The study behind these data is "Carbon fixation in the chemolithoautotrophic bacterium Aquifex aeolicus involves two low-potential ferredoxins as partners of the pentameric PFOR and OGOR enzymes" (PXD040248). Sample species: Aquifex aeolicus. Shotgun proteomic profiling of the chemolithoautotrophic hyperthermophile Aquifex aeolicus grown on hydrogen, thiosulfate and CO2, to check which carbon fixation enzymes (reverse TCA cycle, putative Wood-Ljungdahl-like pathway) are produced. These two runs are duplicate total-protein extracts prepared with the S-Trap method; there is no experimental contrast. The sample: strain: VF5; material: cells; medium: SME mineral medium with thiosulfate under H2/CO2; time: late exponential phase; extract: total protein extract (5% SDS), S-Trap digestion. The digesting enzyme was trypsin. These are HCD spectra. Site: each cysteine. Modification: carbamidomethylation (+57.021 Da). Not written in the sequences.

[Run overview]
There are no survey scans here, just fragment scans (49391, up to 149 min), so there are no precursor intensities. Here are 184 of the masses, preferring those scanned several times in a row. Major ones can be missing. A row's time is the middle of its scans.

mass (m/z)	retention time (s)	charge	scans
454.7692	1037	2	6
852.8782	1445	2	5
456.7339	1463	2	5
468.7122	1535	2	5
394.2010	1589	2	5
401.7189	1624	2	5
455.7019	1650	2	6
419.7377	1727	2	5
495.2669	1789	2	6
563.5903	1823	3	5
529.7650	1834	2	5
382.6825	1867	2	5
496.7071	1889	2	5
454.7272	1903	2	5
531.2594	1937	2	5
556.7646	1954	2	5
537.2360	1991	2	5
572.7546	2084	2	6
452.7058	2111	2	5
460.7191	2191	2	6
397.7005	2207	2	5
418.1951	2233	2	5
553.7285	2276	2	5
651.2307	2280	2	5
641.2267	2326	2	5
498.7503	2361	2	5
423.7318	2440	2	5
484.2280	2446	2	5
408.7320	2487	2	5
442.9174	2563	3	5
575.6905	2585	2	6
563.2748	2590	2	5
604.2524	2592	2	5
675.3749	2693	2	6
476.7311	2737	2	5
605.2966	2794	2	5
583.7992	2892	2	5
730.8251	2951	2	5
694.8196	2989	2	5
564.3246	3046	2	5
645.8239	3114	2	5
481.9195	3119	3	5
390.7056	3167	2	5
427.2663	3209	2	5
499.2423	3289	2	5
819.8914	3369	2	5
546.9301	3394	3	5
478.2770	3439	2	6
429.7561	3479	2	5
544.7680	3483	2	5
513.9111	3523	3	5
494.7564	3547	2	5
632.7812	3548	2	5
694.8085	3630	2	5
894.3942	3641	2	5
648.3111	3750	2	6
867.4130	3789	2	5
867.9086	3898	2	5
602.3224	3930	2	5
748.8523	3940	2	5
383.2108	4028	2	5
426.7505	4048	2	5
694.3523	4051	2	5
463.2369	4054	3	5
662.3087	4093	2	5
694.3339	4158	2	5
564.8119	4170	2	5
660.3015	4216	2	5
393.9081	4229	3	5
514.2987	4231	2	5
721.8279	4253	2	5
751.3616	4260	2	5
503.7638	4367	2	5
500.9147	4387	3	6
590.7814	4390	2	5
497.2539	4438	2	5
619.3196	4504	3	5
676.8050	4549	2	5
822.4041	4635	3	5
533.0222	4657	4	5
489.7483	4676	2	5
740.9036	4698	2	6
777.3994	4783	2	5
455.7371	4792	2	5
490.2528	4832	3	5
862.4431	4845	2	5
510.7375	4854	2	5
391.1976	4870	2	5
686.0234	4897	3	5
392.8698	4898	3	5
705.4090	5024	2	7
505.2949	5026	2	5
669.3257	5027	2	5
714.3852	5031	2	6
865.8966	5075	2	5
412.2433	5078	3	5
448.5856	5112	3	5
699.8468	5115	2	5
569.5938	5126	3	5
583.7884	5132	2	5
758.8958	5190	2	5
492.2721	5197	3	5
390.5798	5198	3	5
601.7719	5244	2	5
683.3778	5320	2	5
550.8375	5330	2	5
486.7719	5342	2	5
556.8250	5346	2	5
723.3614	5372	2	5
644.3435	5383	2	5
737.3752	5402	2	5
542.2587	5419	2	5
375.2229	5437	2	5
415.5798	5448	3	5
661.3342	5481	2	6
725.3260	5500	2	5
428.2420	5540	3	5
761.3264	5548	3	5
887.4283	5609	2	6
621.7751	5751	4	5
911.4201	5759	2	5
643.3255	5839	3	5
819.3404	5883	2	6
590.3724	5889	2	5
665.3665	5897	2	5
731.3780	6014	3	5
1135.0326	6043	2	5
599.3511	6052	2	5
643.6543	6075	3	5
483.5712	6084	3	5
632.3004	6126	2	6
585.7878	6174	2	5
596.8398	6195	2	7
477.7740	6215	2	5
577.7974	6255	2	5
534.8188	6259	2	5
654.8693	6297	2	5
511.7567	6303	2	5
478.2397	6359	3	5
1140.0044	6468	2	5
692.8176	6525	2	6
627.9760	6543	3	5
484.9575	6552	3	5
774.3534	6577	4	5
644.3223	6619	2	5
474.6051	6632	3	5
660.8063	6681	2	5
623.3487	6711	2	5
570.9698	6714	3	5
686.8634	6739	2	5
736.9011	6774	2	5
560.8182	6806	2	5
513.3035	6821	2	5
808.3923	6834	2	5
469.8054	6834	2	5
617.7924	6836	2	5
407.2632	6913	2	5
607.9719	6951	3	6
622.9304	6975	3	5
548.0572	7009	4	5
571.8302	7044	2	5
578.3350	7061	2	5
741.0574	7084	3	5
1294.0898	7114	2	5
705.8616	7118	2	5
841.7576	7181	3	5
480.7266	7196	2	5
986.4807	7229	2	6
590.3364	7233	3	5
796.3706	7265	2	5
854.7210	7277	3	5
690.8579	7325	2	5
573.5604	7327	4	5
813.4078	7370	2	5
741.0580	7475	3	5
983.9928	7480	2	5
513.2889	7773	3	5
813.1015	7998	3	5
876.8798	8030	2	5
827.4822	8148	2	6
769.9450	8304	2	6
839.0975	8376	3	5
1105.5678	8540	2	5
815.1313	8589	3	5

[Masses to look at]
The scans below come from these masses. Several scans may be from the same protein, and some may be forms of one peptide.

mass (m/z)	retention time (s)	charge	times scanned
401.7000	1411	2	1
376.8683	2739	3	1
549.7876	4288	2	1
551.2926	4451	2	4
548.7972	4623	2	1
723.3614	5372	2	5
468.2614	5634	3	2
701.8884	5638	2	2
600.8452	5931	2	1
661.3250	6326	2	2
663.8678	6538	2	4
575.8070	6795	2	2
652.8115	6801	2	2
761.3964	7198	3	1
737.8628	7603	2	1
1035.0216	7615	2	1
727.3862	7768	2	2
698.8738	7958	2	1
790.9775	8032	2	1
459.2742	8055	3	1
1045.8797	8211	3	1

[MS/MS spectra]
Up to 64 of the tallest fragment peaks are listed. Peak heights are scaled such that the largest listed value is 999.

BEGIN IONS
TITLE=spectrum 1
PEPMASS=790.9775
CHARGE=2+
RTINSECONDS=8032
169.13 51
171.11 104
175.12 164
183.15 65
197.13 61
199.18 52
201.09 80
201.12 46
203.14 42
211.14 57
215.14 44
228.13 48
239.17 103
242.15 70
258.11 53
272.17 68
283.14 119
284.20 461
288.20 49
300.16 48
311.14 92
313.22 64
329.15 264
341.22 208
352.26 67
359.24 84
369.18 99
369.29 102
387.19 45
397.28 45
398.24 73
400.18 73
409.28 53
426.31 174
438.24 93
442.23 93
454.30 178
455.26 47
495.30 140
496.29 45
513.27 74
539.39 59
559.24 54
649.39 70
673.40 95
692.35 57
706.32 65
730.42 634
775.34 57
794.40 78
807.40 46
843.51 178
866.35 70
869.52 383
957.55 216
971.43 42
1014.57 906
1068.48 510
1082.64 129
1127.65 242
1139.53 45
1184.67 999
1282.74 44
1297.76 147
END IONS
Fragment ions: no ion series assigned
Candidates: no reliable match

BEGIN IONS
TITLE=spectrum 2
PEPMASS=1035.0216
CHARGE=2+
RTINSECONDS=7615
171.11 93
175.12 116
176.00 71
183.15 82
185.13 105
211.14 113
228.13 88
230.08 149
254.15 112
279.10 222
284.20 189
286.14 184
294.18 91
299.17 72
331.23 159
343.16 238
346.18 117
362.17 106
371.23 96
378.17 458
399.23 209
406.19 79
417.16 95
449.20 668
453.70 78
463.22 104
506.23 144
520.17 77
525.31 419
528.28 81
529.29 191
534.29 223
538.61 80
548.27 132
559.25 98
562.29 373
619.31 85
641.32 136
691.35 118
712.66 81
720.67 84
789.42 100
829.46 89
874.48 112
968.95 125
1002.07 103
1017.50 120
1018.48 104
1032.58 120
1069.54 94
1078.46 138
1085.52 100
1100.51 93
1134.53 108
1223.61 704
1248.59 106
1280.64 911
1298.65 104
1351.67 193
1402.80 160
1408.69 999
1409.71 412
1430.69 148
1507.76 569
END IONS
Fragment ions:
- internal-VA, 171.11
- internal-AI, 185.13
- internal-VGA, 228.13
- b2, 279.10
- internal-VAI, 284.20
- internal-DVA, 286.14
- y3, 331.23
- b3, 378.17
- internal-DVAI, 399.23
- b4, 449.20
- a5, 534.29
- b5, 562.29
- y10, 1069.54
- y12, 1223.61
- y13, 1280.64
- y14, 1351.67
- y15, 1408.69
- y16, 1507.76
Candidates: {"YDVAIVGAGPGGSTCAYVLAK": "99%"}
From: Uncharacterized protein (aq_121, O66521)

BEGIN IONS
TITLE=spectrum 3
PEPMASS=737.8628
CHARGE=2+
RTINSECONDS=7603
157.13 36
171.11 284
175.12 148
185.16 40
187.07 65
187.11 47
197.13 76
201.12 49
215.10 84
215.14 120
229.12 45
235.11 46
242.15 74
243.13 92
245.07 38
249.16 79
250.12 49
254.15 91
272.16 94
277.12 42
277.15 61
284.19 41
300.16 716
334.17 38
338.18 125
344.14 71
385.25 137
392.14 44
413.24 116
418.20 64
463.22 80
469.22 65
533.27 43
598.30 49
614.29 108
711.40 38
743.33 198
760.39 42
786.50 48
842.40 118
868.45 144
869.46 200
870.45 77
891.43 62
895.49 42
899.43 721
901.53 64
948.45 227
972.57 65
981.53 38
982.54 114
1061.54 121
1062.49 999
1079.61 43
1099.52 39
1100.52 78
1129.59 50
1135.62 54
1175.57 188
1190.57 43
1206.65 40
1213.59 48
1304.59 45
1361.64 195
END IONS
Fragment ions:
- b2, 171.11
- y1, 175.12
- internal-GE, 187.07
- internal-VE-CO, 201.12
- internal-EI-CO, 215.14
- internal-VE, 229.12
- internal-EI, 243.13
- internal-IY-CO, 249.16
- a3, 272.16
- internal-EF, 277.12
- internal-IY, 277.15
- b3, 300.16
- internal-IYG, 334.17
- y2, 338.18
- a4, 385.25
- b4, 413.24
- internal-GEIY, 463.22
- y4, 614.29
- y5, 743.33
- y6, 842.40
- y7, 899.43
- y8, 1062.49
- y9, 1175.57
- y11, 1361.64
Candidates: {"IGEIYGVEFEYR": "99%"}
From: 3-isopropylmalate dehydrogenase (leuB, O66607)

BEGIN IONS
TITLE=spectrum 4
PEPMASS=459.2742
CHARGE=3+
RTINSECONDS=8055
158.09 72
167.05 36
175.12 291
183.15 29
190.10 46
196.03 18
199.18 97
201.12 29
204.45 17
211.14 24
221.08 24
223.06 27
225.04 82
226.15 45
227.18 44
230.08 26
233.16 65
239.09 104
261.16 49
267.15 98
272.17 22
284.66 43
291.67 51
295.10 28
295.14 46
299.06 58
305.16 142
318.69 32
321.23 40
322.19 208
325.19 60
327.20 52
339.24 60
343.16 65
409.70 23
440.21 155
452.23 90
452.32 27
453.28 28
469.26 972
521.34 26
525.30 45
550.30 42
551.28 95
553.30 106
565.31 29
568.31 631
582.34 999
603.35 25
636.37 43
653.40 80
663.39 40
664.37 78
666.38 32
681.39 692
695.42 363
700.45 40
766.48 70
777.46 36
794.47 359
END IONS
Fragment ions:
- y1-NH3, 158.09
- y1, 175.12
- internal-PL-CO, 183.15
- internal-LL-CO, 199.18
- internal-PL, 211.14
- b2, 226.15
- internal-LL, 227.18
- internal-ND, 230.08
- internal-IF-CO, 233.16
- internal-IF, 261.16
- internal-FF-CO, 267.15
- b5²⁺, 284.66
- y4²⁺, 291.67
- internal-FF, 295.14
- y2-NH3, 305.16
- b3-H2O, 321.23
- y2, 322.19
- internal-PLN, 325.19
- b3, 339.24
- internal-LND, 343.16
- internal-PLND, 440.21
- y3-NH3, 452.23
- b4, 453.28
- y3, 469.26
- b5-H2O, 550.30
- b5-NH3, 551.28
- internal-PLNDL, 553.30
- y4-NH3, 565.31
- b5, 568.31
- y4, 582.34
- a6, 653.40
- b6-H2O, 663.39
- b6-NH3, 664.37
- internal-PLNDLL, 666.38
- b6, 681.39
- y5, 695.42
- a7, 766.48
- b7-NH3, 777.46
- b7, 794.47
Candidates: {"KPLNDLLIFFR": "99%"}
From: Uncharacterized protein (aq_121, O66521)

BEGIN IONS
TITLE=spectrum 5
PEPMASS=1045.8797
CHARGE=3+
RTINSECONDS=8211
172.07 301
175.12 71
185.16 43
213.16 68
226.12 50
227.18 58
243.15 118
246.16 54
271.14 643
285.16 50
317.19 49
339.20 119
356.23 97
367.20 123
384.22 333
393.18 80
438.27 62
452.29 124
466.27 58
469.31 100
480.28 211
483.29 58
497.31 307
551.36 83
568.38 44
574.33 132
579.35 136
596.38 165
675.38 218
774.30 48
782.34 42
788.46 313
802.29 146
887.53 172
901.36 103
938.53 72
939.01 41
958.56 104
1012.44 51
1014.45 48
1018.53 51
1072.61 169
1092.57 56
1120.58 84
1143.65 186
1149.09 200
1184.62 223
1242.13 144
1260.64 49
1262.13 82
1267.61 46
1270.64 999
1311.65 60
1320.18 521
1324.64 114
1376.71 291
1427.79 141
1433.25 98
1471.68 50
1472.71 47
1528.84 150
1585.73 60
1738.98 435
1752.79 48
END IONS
Fragment ions:
- b2, 172.07
- y1, 175.12
- internal-VL-CO, 185.16
- internal-VL, 213.16
- internal-LL, 227.18
- a3, 243.15
- y2, 246.16
- b3, 271.14
- internal-NAV, 285.16
- y3, 317.19
- a4, 356.23
- b4-NH3, 367.20
- b4, 384.22
- a5, 469.31
- b5-NH3, 480.28
- b5, 497.31
- a6, 568.38
- y6, 574.33
- b6-NH3, 579.35
- b6, 596.38
- y7, 675.38
- y8, 788.46
- y9, 887.53
- y20²⁺, 938.53
- y10, 958.56
- y21²⁺, 1018.53
- y11, 1072.61
- y23²⁺, 1120.58
- y12, 1143.65
- y24²⁺, 1149.09
- y25²⁺, 1184.62
- y26²⁺, 1242.13
- y27-NH3²⁺, 1262.13
- y27²⁺, 1270.64
- y28-NH3²⁺, 1311.65
- y28²⁺, 1320.18
- y29²⁺, 1376.71
- y16, 1427.79
- y30²⁺, 1433.25
- y17, 1528.84
- y19, 1738.98
Candidates: {"GNVLLVGDAGGFCHPITGGGIANAVITGSIAAR": "98%"}
From: Uncharacterized protein (aq_121, O66521)
Likely interfering peptide: TYQLNFGGNTDFLNM[+15.9949]LAR (2+), giving b3 393.18, y11 1267.61, y12 1324.64, b13 1471.68, b14 1585.73

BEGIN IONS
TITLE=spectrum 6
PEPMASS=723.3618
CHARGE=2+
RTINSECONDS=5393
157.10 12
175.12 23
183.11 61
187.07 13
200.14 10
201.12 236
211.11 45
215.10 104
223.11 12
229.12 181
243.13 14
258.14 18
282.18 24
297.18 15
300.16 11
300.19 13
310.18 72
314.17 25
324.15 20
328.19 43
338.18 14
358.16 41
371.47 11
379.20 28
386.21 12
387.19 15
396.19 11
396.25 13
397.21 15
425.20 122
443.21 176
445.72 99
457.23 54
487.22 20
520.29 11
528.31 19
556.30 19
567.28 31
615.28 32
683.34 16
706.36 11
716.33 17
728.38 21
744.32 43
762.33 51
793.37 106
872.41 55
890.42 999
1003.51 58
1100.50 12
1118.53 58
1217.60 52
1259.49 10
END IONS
Fragment ions: no ion series assigned
Candidates: no peptide assigned

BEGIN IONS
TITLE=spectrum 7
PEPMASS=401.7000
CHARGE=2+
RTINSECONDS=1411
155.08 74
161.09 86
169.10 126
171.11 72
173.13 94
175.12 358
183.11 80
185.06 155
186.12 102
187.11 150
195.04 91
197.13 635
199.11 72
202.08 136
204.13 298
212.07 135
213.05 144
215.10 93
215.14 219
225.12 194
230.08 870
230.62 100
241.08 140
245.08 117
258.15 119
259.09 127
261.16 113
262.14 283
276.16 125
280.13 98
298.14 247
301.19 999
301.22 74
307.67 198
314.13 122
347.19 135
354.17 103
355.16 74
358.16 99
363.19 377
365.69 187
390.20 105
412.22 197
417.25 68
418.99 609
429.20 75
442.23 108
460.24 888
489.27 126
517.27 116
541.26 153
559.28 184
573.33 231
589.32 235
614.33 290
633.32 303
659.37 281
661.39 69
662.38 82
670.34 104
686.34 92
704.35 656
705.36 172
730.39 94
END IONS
Fragment ions:
- a2, 202.08
- b2-H2O, 212.07
- b2-NH3, 213.05
- b2, 230.08
- y4²⁺, 230.62
- y2, 262.14
- internal-PTD, 314.13
- y3, 363.19
- y4-H2O, 442.23
- y4, 460.24
- b5, 541.26
- y5, 573.33
- y6-NH3, 670.34
Candidates: {"DNLPTDK": "95%"}
From: 3-isopropylmalate dehydrogenase (leuB, O66607)

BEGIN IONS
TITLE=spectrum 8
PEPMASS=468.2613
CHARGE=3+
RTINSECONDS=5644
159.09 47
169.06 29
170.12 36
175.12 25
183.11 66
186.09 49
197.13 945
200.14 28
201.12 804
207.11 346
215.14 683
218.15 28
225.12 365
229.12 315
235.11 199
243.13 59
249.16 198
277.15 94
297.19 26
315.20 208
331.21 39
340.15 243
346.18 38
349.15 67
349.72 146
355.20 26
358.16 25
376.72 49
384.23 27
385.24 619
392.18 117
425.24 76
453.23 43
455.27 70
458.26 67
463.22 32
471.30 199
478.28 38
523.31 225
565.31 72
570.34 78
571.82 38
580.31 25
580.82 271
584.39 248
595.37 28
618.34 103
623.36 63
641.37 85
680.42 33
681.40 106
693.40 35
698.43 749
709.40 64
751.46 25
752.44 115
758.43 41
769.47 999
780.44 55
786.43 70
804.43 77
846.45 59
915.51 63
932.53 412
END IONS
Fragment ions:
- internal-AN, 186.09
- y2-H2O, 200.14
- y2-NH3, 201.12
- internal-YA-CO, 207.11
- a2, 215.14
- y2, 218.15
- b2-H2O, 225.12
- internal-LD, 229.12
- internal-YA, 235.11
- b2, 243.13
- internal-LY-CO, 249.16
- internal-LY, 277.15
- y3-H2O, 297.19
- y3, 315.20
- b3-H2O, 340.15
- internal-YAN, 349.15
- y6²⁺, 349.72
- b3, 358.16
- y7-NH3²⁺, 376.72
- internal-NLR, 384.23
- y7²⁺, 385.24
- internal-DLY, 392.18
- b4-H2O, 453.23
- internal-ANLR, 455.27
- y8-NH3²⁺, 458.26
- internal-DLYA, 463.22
- y4, 471.30
- y9²⁺, 523.31
- y10-H2O²⁺, 571.82
- y10²⁺, 580.82
- y5, 584.39
- y6-NH3, 681.40
- y6, 698.43
- y7-NH3, 752.44
- y7, 769.47
- y8-NH3, 915.51
- y8, 932.53
Candidates: {"ELDLYANLRPAK": "99%"}
From: 3-isopropylmalate dehydrogenase (leuB, O66607)

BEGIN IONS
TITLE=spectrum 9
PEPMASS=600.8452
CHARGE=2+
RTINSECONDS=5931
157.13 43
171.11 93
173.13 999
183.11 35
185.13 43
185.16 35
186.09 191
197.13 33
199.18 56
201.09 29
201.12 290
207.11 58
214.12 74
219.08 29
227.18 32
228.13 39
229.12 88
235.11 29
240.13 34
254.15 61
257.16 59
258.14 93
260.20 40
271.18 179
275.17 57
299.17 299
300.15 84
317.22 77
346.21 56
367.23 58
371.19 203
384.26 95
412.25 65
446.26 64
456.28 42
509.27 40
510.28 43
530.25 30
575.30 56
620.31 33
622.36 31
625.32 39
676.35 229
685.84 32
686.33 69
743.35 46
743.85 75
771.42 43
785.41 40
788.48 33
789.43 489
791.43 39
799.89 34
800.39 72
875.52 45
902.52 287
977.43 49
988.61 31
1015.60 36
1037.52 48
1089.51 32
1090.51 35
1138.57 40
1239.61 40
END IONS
Fragment ions:
- b3, 186.09
- y2, 260.20
- a4, 271.18
- b4, 299.17
- y3, 317.22
- a5, 384.26
- b5, 412.25
- y4, 446.26
- y5, 575.30
- y6, 676.35
- y7-H2O, 771.42
- y7, 789.43
- y8, 902.52
- y9, 1015.60
Candidates: {"GGALILTEEGIK": "99%"}
From: biotin--[biotin carboxyl-carrier protein] ligase (birA, O66837)
Likely interfering peptide: TVIDMTTNHYLYAQK (3+), giving b2 201.12, y2 275.17, y3 346.21, y4 509.27, y5 622.36, y6 785.41

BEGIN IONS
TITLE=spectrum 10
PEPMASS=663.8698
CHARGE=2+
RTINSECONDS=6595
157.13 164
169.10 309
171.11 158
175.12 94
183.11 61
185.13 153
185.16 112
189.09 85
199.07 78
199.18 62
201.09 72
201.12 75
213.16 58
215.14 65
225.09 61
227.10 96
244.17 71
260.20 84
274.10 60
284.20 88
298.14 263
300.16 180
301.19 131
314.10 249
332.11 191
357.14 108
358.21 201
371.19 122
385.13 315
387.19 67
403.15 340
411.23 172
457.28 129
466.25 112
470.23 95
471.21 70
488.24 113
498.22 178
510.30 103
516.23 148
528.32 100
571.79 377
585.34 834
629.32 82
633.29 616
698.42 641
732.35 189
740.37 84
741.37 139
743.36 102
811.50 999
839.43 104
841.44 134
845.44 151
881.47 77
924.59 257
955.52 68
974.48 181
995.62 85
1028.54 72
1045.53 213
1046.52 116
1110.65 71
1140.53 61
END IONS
Fragment ions:
- internal-AI-CO, 157.13
- internal-LG, 171.11
- internal-AI, 185.13
- a2, 189.09
- b2-H2O, 199.07
- y2, 244.17
- internal-SDA, 274.10
- internal-LLG, 284.20
- internal-DAI, 300.16
- y3, 301.19
- b3-H2O, 314.10
- b3, 332.11
- y4, 358.21
- b4-H2O, 385.13
- internal-SDAI, 387.19
- b4, 403.15
- y5, 457.28
- a5, 488.24
- b5-H2O, 498.22
- b5, 516.23
- y6, 528.32
- y7, 585.34
- b6, 629.32
- y8, 698.42
- y9, 811.50
- y10, 924.59
- y11, 995.62
- y12, 1110.65
Candidates: {"ESDAILLGAVGGPK": "99%"}
From: 3-isopropylmalate dehydrogenase (leuB, O66607)

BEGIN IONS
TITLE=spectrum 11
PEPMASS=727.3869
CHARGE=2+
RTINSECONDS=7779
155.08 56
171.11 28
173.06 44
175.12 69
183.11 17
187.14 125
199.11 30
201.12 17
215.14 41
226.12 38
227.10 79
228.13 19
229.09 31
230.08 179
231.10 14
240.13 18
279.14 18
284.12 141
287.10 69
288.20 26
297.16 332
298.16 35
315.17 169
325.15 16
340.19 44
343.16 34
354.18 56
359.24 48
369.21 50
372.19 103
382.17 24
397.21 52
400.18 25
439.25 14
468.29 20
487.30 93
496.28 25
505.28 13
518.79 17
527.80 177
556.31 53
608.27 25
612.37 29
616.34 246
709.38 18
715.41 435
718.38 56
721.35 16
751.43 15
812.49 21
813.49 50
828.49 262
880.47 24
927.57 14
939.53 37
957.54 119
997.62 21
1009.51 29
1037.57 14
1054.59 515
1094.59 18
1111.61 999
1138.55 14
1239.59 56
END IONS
Fragment ions:
- internal-GP, 155.08
- internal-GI, 171.11
- b2, 173.06
- y1, 175.12
- internal-PE-CO, 199.11
- internal-PE, 227.10
- internal-GIG, 228.13
- b3, 230.08
- internal-GPE, 284.12
- y2, 288.20
- a4, 315.17
- b4-H2O, 325.15
- internal-PEI, 340.19
- b4, 343.16
- y3, 359.24
- a5, 372.19
- b5-H2O, 382.17
- internal-IGPE, 397.21
- b5, 400.18
- internal-PEIV, 439.25
- y4, 487.30
- y9-H2O²⁺, 518.79
- y9²⁺, 527.80
- y10²⁺, 556.31
- b7-H2O, 608.27
- y5, 616.34
- y6, 715.41
- parent-H2O²⁺, 718.38
- b8-H2O, 721.35
- y7, 828.49
- y8-H2O, 939.53
- y8, 957.54
- y9-NH3, 1037.57
- y9, 1054.59
- y10-NH3, 1094.59
- y10, 1111.61
Candidates: {"GDGIGPEIVEQALR": "99%"}
From: 3-isopropylmalate dehydrogenase (leuB, O66607)

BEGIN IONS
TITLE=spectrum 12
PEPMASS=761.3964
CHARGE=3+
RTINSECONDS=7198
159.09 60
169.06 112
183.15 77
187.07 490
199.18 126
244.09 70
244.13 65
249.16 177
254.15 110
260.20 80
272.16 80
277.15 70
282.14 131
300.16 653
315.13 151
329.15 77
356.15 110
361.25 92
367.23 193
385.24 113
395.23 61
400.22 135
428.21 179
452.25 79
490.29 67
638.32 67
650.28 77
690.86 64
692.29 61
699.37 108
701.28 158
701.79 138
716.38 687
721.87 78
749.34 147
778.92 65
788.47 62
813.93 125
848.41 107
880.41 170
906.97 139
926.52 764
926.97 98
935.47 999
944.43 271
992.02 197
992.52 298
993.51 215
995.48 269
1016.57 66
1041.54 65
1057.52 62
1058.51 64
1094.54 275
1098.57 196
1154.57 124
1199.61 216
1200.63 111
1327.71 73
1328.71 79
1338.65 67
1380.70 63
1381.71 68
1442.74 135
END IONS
Fragment ions:
- b2-H2O, 169.06
- b2, 187.07
- internal-GGE, 244.09
- internal-DK, 244.13
- y2, 260.20
- a3, 272.16
- b3-H2O, 282.14
- b3, 300.16
- internal-GGEA, 315.13
- internal-PEE, 356.15
- y3, 361.25
- b4-H2O, 395.23
- b5-H2O, 452.25
- y4, 490.29
- b7-H2O, 638.32
- y20³⁺, 699.37
- y6, 716.38
- y13²⁺, 721.87
- y15²⁺, 813.93
- y17²⁺, 906.97
- y8, 926.52
- y18-NH3²⁺, 926.97
- y18²⁺, 935.47
- y19²⁺, 992.02
- y19²⁺ isotope, 992.52
- y9, 1041.54
- y10, 1098.57
- y11, 1199.61
- y12, 1327.71
- y12 isotope, 1328.71
- b14-H2O, 1338.65
- y13, 1442.74
Candidates: {"EGLIGGEAIDKTGDPLPEETLK": "99%"}
From: 3-isopropylmalate dehydrogenase (leuB, O66607)

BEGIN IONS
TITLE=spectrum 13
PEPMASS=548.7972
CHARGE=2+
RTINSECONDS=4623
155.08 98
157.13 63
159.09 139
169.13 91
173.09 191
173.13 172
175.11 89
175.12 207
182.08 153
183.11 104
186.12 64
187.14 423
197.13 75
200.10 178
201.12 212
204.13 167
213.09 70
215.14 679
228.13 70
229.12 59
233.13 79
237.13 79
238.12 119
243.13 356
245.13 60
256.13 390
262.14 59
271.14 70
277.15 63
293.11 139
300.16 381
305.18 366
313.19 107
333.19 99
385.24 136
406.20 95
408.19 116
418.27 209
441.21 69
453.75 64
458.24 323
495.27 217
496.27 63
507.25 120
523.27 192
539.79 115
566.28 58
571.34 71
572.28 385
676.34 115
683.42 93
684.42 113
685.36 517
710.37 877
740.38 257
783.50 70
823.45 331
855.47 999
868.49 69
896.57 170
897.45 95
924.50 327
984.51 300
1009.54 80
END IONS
Fragment ions:
- b2-H2O, 155.08
- b2, 173.09
- y2-H2O, 186.12
- y2, 204.13
- b3-H2O, 256.13
- y3, 305.18
- internal-LYE, 406.20
- y4, 418.27
- y8-H2O²⁺, 453.75
- internal-TLYE, 507.25
- parent-H2O²⁺, 539.79
- y6, 710.37
- y7, 823.45
- y8, 924.50
Candidates: {"ATTLYEITGK": "99%"}
From: biotin--[biotin carboxyl-carrier protein] ligase (birA, O66837)

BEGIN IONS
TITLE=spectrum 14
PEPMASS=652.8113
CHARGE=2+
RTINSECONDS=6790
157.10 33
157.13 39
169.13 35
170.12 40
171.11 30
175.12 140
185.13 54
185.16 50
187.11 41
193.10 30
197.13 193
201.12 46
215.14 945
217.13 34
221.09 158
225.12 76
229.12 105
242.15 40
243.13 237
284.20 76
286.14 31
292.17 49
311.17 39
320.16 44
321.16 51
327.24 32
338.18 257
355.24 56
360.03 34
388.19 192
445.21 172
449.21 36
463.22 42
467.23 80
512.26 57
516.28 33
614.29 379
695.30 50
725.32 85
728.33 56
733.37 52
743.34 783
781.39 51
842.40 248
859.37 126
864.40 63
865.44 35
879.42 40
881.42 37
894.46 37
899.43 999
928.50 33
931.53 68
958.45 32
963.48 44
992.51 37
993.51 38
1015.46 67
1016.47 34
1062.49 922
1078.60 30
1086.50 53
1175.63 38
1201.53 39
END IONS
Compared with scan 3, this peptide measures about 170.10 Da lighter. Shared peaks include that scan's y1, y2, y4, y5, y6, y7 and y8. Shifted by that mass: scan 3's b4 to 243.13 (b2 here).
Fragment ions:
- internal-GV, 157.10
- y1, 175.12
- internal-YG-CO, 193.10
- internal-VE-CO, 201.12
- a2, 215.14
- internal-YG, 221.09
- b2-H2O, 225.12
- internal-VE, 229.12
- b2, 243.13
- internal-GVE, 286.14
- internal-YGV, 320.16
- y2-NH3, 321.16
- y2, 338.18
- b3-H2O, 388.19
- b4-H2O, 445.21
- internal-YGVE, 449.21
- b4, 463.22
- y3, 467.23
- y4, 614.29
- y5-H2O, 725.32
- y5, 743.34
- y6, 842.40
- y7-H2O, 881.42
- y7, 899.43
- y8, 1062.49
Candidates: {"EIYGVEFEYR": "99%"}
From: 3-isopropylmalate dehydrogenase (leuB, O66607)

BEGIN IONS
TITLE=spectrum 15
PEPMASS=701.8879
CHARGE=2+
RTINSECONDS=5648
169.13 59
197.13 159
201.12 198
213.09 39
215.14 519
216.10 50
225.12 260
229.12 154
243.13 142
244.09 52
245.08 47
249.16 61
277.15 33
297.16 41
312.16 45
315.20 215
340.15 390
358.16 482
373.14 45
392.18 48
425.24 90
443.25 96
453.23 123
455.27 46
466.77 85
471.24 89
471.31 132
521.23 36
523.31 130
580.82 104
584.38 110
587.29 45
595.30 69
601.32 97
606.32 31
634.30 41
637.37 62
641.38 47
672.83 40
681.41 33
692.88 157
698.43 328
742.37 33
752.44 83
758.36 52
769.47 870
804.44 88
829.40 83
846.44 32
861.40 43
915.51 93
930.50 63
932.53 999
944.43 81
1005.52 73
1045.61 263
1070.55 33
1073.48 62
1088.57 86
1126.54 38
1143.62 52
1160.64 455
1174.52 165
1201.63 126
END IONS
Same neutral mass as scan 8, at another charge and at about the same time. Shared peaks include that scan's y3, y4, y5, y6, y7, y8, y9²⁺ and y10²⁺.
Fragment ions:
- y2-NH3, 201.12
- a2, 215.14
- b2-H2O, 225.12
- internal-LD, 229.12
- b2, 243.13
- internal-LY-CO, 249.16
- internal-LY, 277.15
- y3, 315.20
- b3-H2O, 340.15
- b3, 358.16
- a4, 443.25
- b4-H2O, 453.23
- internal-ANLR, 455.27
- y8²⁺, 466.77
- b4, 471.24
- y4, 471.31
- y9²⁺, 523.31
- y10²⁺, 580.82
- y5, 584.38
- b5, 634.30
- y11²⁺, 637.37
- y6-NH3, 681.41
- parent-H2O²⁺, 692.88
- y6, 698.43
- y7-NH3, 752.44
- y7, 769.47
- y8-NH3, 915.51
- y8, 932.53
- y9, 1045.61
- b9, 1088.57
- y10-NH3, 1143.62
- y10, 1160.64
Candidates: {"ELDLYANLRPAK": "99%"}
From: 3-isopropylmalate dehydrogenase (leuB, O66607)

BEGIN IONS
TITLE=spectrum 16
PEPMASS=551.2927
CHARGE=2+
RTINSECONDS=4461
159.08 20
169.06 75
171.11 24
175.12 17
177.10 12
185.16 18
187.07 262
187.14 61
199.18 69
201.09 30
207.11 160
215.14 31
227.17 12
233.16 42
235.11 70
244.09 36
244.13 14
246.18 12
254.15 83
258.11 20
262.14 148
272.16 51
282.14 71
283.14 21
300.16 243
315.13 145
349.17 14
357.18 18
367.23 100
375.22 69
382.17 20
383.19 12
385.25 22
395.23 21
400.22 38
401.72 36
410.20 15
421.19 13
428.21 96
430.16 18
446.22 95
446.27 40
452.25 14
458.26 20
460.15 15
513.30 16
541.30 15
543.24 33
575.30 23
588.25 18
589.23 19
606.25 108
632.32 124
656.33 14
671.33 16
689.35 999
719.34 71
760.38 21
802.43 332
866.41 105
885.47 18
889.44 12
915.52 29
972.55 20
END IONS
Compared with scan 12, the neutral mass is about 1180.60 Da lighter. Recurring here: that scan's b2 and b3. Shifted by that mass, divided by the ion's charge: scan 12's y13 to 262.14 (y2 here), y19²⁺ to 401.72 (y8²⁺ here).
Fragment ions:
- a2, 159.08
- b2-H2O, 169.06
- internal-GL, 171.11
- b2, 187.07
- internal-LI-CO, 199.18
- internal-EA, 201.09
- internal-LI, 227.17
- internal-GGE, 244.09
- y2-H2O, 244.13
- internal-GEA, 258.11
- y2, 262.14
- a3, 272.16
- b3-H2O, 282.14
- b3, 300.16
- internal-GGEA, 315.13
- internal-IGGE, 357.18
- y3, 375.22
- b4-H2O, 395.23
- y8²⁺, 401.72
- b5-H2O, 452.25
- y9²⁺, 458.26
- y5, 575.30
- y6, 632.32
- b7, 656.33
- y7-H2O, 671.33
- y7, 689.35
- y8, 802.43
- y9, 915.52
Candidates: {"EGLIGGEAIDK": "99%"}
From: 3-isopropylmalate dehydrogenase (leuB, O66607)

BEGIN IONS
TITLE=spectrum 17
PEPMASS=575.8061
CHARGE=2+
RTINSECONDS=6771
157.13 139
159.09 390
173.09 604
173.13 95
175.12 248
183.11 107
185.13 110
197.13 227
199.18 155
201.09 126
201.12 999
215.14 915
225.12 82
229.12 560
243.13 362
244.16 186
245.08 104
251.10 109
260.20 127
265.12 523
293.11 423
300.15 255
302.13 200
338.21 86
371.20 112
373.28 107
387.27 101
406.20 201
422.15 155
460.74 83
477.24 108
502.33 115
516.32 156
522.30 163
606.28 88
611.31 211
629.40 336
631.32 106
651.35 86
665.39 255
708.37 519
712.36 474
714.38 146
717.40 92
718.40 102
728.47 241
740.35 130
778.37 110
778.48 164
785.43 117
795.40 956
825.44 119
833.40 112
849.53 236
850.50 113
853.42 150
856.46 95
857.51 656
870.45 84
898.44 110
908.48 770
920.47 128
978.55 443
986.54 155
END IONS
Fragment ions:
- y1, 175.12
- a2, 215.14
- b2-H2O, 225.12
- b2, 243.13
- b3-H2O, 338.21
- internal-EFSL, 477.24
- y4, 522.30
- y5, 651.35
- y6, 708.37
- y7-NH3, 778.37
- y7, 795.40
- y8, 908.48
Candidates: {"EILSGEFSLR": "95%"}
From: biotin--[biotin carboxyl-carrier protein] ligase (birA, O66837)

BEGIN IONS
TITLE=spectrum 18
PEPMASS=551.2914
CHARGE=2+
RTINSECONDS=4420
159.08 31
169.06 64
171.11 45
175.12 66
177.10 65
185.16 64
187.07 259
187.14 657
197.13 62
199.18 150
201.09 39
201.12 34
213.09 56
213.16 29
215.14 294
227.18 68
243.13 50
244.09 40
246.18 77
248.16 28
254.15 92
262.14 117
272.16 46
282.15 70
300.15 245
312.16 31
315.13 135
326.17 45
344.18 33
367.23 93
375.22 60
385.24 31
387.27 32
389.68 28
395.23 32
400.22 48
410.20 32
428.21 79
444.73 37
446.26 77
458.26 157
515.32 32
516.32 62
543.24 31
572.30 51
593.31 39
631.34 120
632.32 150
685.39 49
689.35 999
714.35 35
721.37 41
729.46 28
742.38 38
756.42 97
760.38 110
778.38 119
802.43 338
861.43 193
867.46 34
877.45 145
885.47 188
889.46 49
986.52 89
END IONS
The same precursor as scan 16. Shared peaks include that scan's b2, b3, y2, y3, y6, y7, y8 and y9²⁺.
Fragment ions:
- a2, 159.08
- b2-H2O, 169.06
- b2, 187.07
- internal-GGE, 244.09
- y2, 262.14
- a3, 272.16
- b3-H2O, 282.15
- b3, 300.15
- internal-GGEA, 315.13
- y3, 375.22
- b4-H2O, 395.23
- y4, 446.26
- y9²⁺, 458.26
- y6, 632.32
- y7, 689.35
- y8, 802.43
Candidates: {"EGLIGGEAIDK": "99%"}
From: 3-isopropylmalate dehydrogenase (leuB, O66607)
Likely interfering peptide: TLEALNPDVK (2+), giving b2 215.14, y2 246.18, b3 344.18, y5 572.30, y6 685.39, y7 756.42, y8 885.47

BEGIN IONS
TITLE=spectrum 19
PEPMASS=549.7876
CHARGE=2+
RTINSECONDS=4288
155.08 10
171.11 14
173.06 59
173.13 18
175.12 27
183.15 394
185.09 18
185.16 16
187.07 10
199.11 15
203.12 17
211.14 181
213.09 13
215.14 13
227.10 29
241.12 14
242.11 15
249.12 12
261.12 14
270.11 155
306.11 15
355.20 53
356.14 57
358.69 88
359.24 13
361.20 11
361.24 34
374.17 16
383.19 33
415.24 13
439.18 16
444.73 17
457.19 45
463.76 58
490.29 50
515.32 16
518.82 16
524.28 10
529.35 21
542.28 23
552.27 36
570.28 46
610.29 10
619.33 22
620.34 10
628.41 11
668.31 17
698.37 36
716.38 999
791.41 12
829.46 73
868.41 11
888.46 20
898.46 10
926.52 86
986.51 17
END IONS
Against scan 12, this peptide measures about 1183.61 Da lighter. Shared peaks include scan 12's y3, y4, y6 and y8.
Fragment ions:
- b2, 173.06
- internal-PL-CO, 183.15
- internal-DP-CO, 185.09
- internal-PE-CO, 199.11
- internal-PL, 211.14
- internal-DP, 213.09
- internal-TL, 215.14
- internal-PE, 227.10
- a3, 242.11
- b3, 270.11
- a4, 355.20
- internal-PEE, 356.14
- y6²⁺, 358.69
- y3, 361.24
- b4, 383.19
- y7²⁺, 415.24
- internal-PEET, 457.19
- y8²⁺, 463.76
- y4, 490.29
- internal-PEETL, 570.28
- y5, 619.33
- y6-H2O, 698.37
- y6, 716.38
- y7, 829.46
- y8, 926.52
Candidates: {"GDPLPEETLK": "99%"}
From: 3-isopropylmalate dehydrogenase (leuB, O66607)

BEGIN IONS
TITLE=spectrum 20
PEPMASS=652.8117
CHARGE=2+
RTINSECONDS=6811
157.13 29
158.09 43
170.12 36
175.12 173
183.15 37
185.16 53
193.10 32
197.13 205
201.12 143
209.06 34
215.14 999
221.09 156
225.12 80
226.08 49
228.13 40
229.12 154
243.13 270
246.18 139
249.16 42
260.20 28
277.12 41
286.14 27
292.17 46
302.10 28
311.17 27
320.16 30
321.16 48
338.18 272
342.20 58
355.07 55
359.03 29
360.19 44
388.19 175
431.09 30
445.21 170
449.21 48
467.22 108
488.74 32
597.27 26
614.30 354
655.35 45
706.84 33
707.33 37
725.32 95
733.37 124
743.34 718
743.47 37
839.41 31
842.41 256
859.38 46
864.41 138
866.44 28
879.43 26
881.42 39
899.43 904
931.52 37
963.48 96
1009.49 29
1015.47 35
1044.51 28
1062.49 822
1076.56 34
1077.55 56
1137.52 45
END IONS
The same precursor as scan 14 and at about the same time. The peaks in common include scan 14's y1, y2, y3, y4, y5, y6, y7 and y8.
Fragment ions:
- y1-NH3, 158.09
- y1, 175.12
- internal-YG-CO, 193.10
- internal-VE-CO, 201.12
- a2, 215.14
- internal-YG, 221.09
- b2-H2O, 225.12
- internal-VE, 229.12
- b2, 243.13
- internal-EF, 277.12
- internal-GVE, 286.14
- internal-YGV, 320.16
- y2-NH3, 321.16
- y2, 338.18
- b3-H2O, 388.19
- b4-H2O, 445.21
- y3, 467.22
- y4-NH3, 597.27
- y4, 614.30
- y5-H2O, 725.32
- y5, 743.34
- y6, 842.41
- y7-H2O, 881.42
- y7, 899.43
- y8, 1062.49
Candidates: {"EIYGVEFEYR": "99%"}
From: 3-isopropylmalate dehydrogenase (leuB, O66607)

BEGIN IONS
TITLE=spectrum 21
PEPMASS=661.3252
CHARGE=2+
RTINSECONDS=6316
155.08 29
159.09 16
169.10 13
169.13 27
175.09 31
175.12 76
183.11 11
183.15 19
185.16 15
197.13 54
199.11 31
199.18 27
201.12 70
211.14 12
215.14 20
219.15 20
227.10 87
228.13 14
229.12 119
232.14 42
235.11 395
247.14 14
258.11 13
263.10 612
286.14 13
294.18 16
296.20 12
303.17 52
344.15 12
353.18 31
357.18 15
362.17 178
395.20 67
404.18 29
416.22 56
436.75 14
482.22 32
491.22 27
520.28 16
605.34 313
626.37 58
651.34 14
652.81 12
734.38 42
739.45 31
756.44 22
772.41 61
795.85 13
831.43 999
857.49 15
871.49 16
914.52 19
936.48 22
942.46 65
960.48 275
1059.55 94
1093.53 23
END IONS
Fragment ions:
- y1, 175.12
- internal-PI-CO, 183.15
- internal-EP-CO, 199.11
- internal-VE-CO, 201.12
- internal-PI, 211.14
- internal-FV-CO, 219.15
- internal-EP, 227.10
- internal-VE, 229.12
- y2, 232.14
- a2, 235.11
- internal-FV, 247.14
- b2, 263.10
- y5²⁺, 303.17
- b3, 362.17
- y3, 395.20
- y7²⁺, 416.22
- b4, 491.22
- y5, 605.34
- parent-NH3²⁺, 652.81
- y6, 734.38
- y7, 831.43
- y8-H2O, 942.46
- y8, 960.48
- y9, 1059.55
Candidates: {"DFVEPEPIYGR": "99%"}
From: Uncharacterized protein (aq_121, O66521)

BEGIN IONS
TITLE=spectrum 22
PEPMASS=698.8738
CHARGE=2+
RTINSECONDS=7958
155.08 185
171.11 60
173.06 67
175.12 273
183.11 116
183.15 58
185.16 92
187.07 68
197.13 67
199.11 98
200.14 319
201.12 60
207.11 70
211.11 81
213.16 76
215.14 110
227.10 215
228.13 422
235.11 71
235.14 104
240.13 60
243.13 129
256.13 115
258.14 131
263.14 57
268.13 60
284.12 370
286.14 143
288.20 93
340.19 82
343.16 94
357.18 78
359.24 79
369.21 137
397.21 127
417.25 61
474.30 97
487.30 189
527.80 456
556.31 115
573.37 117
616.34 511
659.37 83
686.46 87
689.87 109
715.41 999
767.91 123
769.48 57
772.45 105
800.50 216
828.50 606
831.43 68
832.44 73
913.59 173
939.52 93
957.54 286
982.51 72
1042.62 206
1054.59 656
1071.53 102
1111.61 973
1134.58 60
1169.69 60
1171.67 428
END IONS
Relative to scan 11, the neutral mass is about 57.03 Da lighter. Shared peaks include scan 11's y5, y6, y7, y8, y9, y9²⁺, y10 and y10²⁺. Shifted by that mass: scan 11's b3 to 173.06 (b2 here), b4 to 286.14 (b3 here), b5 to 343.16 (b4 here).
Fragment ions:
- internal-GP, 155.08
- internal-GI, 171.11
- b2, 173.06
- y1, 175.12
- internal-IV-CO, 185.16
- internal-PE-CO, 199.11
- internal-IV, 213.16
- internal-EI-CO, 215.14
- internal-PE, 227.10
- internal-GIG, 228.13
- internal-EI, 243.13
- a3, 258.14
- b3-H2O, 268.13
- internal-GPE, 284.12
- b3, 286.14
- y2, 288.20
- internal-PEI, 340.19
- b4, 343.16
- internal-VEQ, 357.18
- y3, 359.24
- internal-IGPE, 397.21
- y4, 487.30
- y9²⁺, 527.80
- y10²⁺, 556.31
- y5, 616.34
- parent-H2O²⁺, 689.87
- y6, 715.41
- y7, 828.50
- y8-H2O, 939.52
- y8, 957.54
- y9, 1054.59
- y10, 1111.61
Candidates: {"DGIGPEIVEQALR": "99%"}
From: 3-isopropylmalate dehydrogenase (leuB, O66607)

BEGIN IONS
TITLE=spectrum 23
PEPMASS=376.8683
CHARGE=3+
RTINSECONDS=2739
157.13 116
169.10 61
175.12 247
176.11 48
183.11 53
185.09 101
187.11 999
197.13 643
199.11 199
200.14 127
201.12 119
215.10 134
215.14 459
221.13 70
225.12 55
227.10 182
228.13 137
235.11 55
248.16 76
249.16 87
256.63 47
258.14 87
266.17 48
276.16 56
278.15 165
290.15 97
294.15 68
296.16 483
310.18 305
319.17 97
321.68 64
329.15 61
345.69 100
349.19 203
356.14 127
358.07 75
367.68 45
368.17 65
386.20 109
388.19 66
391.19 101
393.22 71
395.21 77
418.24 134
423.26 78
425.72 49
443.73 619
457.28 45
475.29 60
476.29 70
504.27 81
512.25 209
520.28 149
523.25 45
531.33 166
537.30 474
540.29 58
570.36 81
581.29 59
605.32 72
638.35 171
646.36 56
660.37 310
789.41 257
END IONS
Fragment ions:
- y1, 175.12
- a2, 215.14
- b2-H2O, 225.12
- y4²⁺, 266.17
- y2, 290.15
- y7³⁺, 296.16
- y5-H2O²⁺, 321.68
- internal-PEE, 356.14
- y6-H2O²⁺, 386.20
- y6²⁺, 395.21
- y3, 418.24
- y7²⁺, 443.73
- y4, 531.33
- y5, 660.37
- y6, 789.41
Candidates: {"EIPEEIKDR": "99%"}
From: biotin--[biotin carboxyl-carrier protein] ligase (birA, O66837)

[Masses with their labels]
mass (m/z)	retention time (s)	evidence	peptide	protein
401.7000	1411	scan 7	DNLPTDK	leuB
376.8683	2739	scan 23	EIPEEIKDR	birA
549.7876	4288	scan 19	GDPLPEETLK	leuB
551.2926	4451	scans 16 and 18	EGLIGGEAIDK	leuB
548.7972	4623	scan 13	ATTLYEITGK	birA
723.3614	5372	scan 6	no label	-
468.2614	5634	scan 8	ELDLYANLRPAK	leuB
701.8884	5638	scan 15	ELDLYANLRPAK	leuB
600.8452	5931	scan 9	GGALILTEEGIK	birA
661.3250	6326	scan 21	DFVEPEPIYGR	Uncharacterized protein (O66521)
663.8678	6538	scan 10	ESDAILLGAVGGPK	leuB
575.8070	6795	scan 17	EILSGEFSLR	birA
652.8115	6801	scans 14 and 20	EIYGVEFEYR	leuB
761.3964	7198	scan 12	EGLIGGEAIDKTGDPLPEETLK	leuB
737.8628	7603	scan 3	IGEIYGVEFEYR	leuB
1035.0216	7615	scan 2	YDVAIVGAGPGGSTCAYVLAK	Uncharacterized protein (O66521)
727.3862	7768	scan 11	GDGIGPEIVEQALR	leuB
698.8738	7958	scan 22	DGIGPEIVEQALR	leuB
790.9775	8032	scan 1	no label	-
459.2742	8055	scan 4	KPLNDLLIFFR	Uncharacterized protein (O66521)
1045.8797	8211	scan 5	GNVLLVGDAGGFCHPITGGGIANAVITGSIAAR	Uncharacterized protein (O66521)

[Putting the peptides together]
- Scans 2, 4, 5 and 21: 4 peptides of Uncharacterized protein (aq_121, O66521). These scans cover residues 3-23, 175-185, 229-239 and 255-287 of its 342 residues.
- Scans 3, 7, 8, 10, 11, 12, 14, 15, 16, 18, 19, 20 and 22: 10 peptides of 3-isopropylmalate dehydrogenase (leuB, O66607). These scans cover residues 11-24, 29-62, 66-79, 81-87 and 99-110 of its 364 residues.
- Scans 9, 13, 17 and 23: 4 peptides of biotin--[biotin carboxyl-carrier protein] ligase (birA, O66837). These scans cover residues 128-146 and 210-231 of its 233 residues.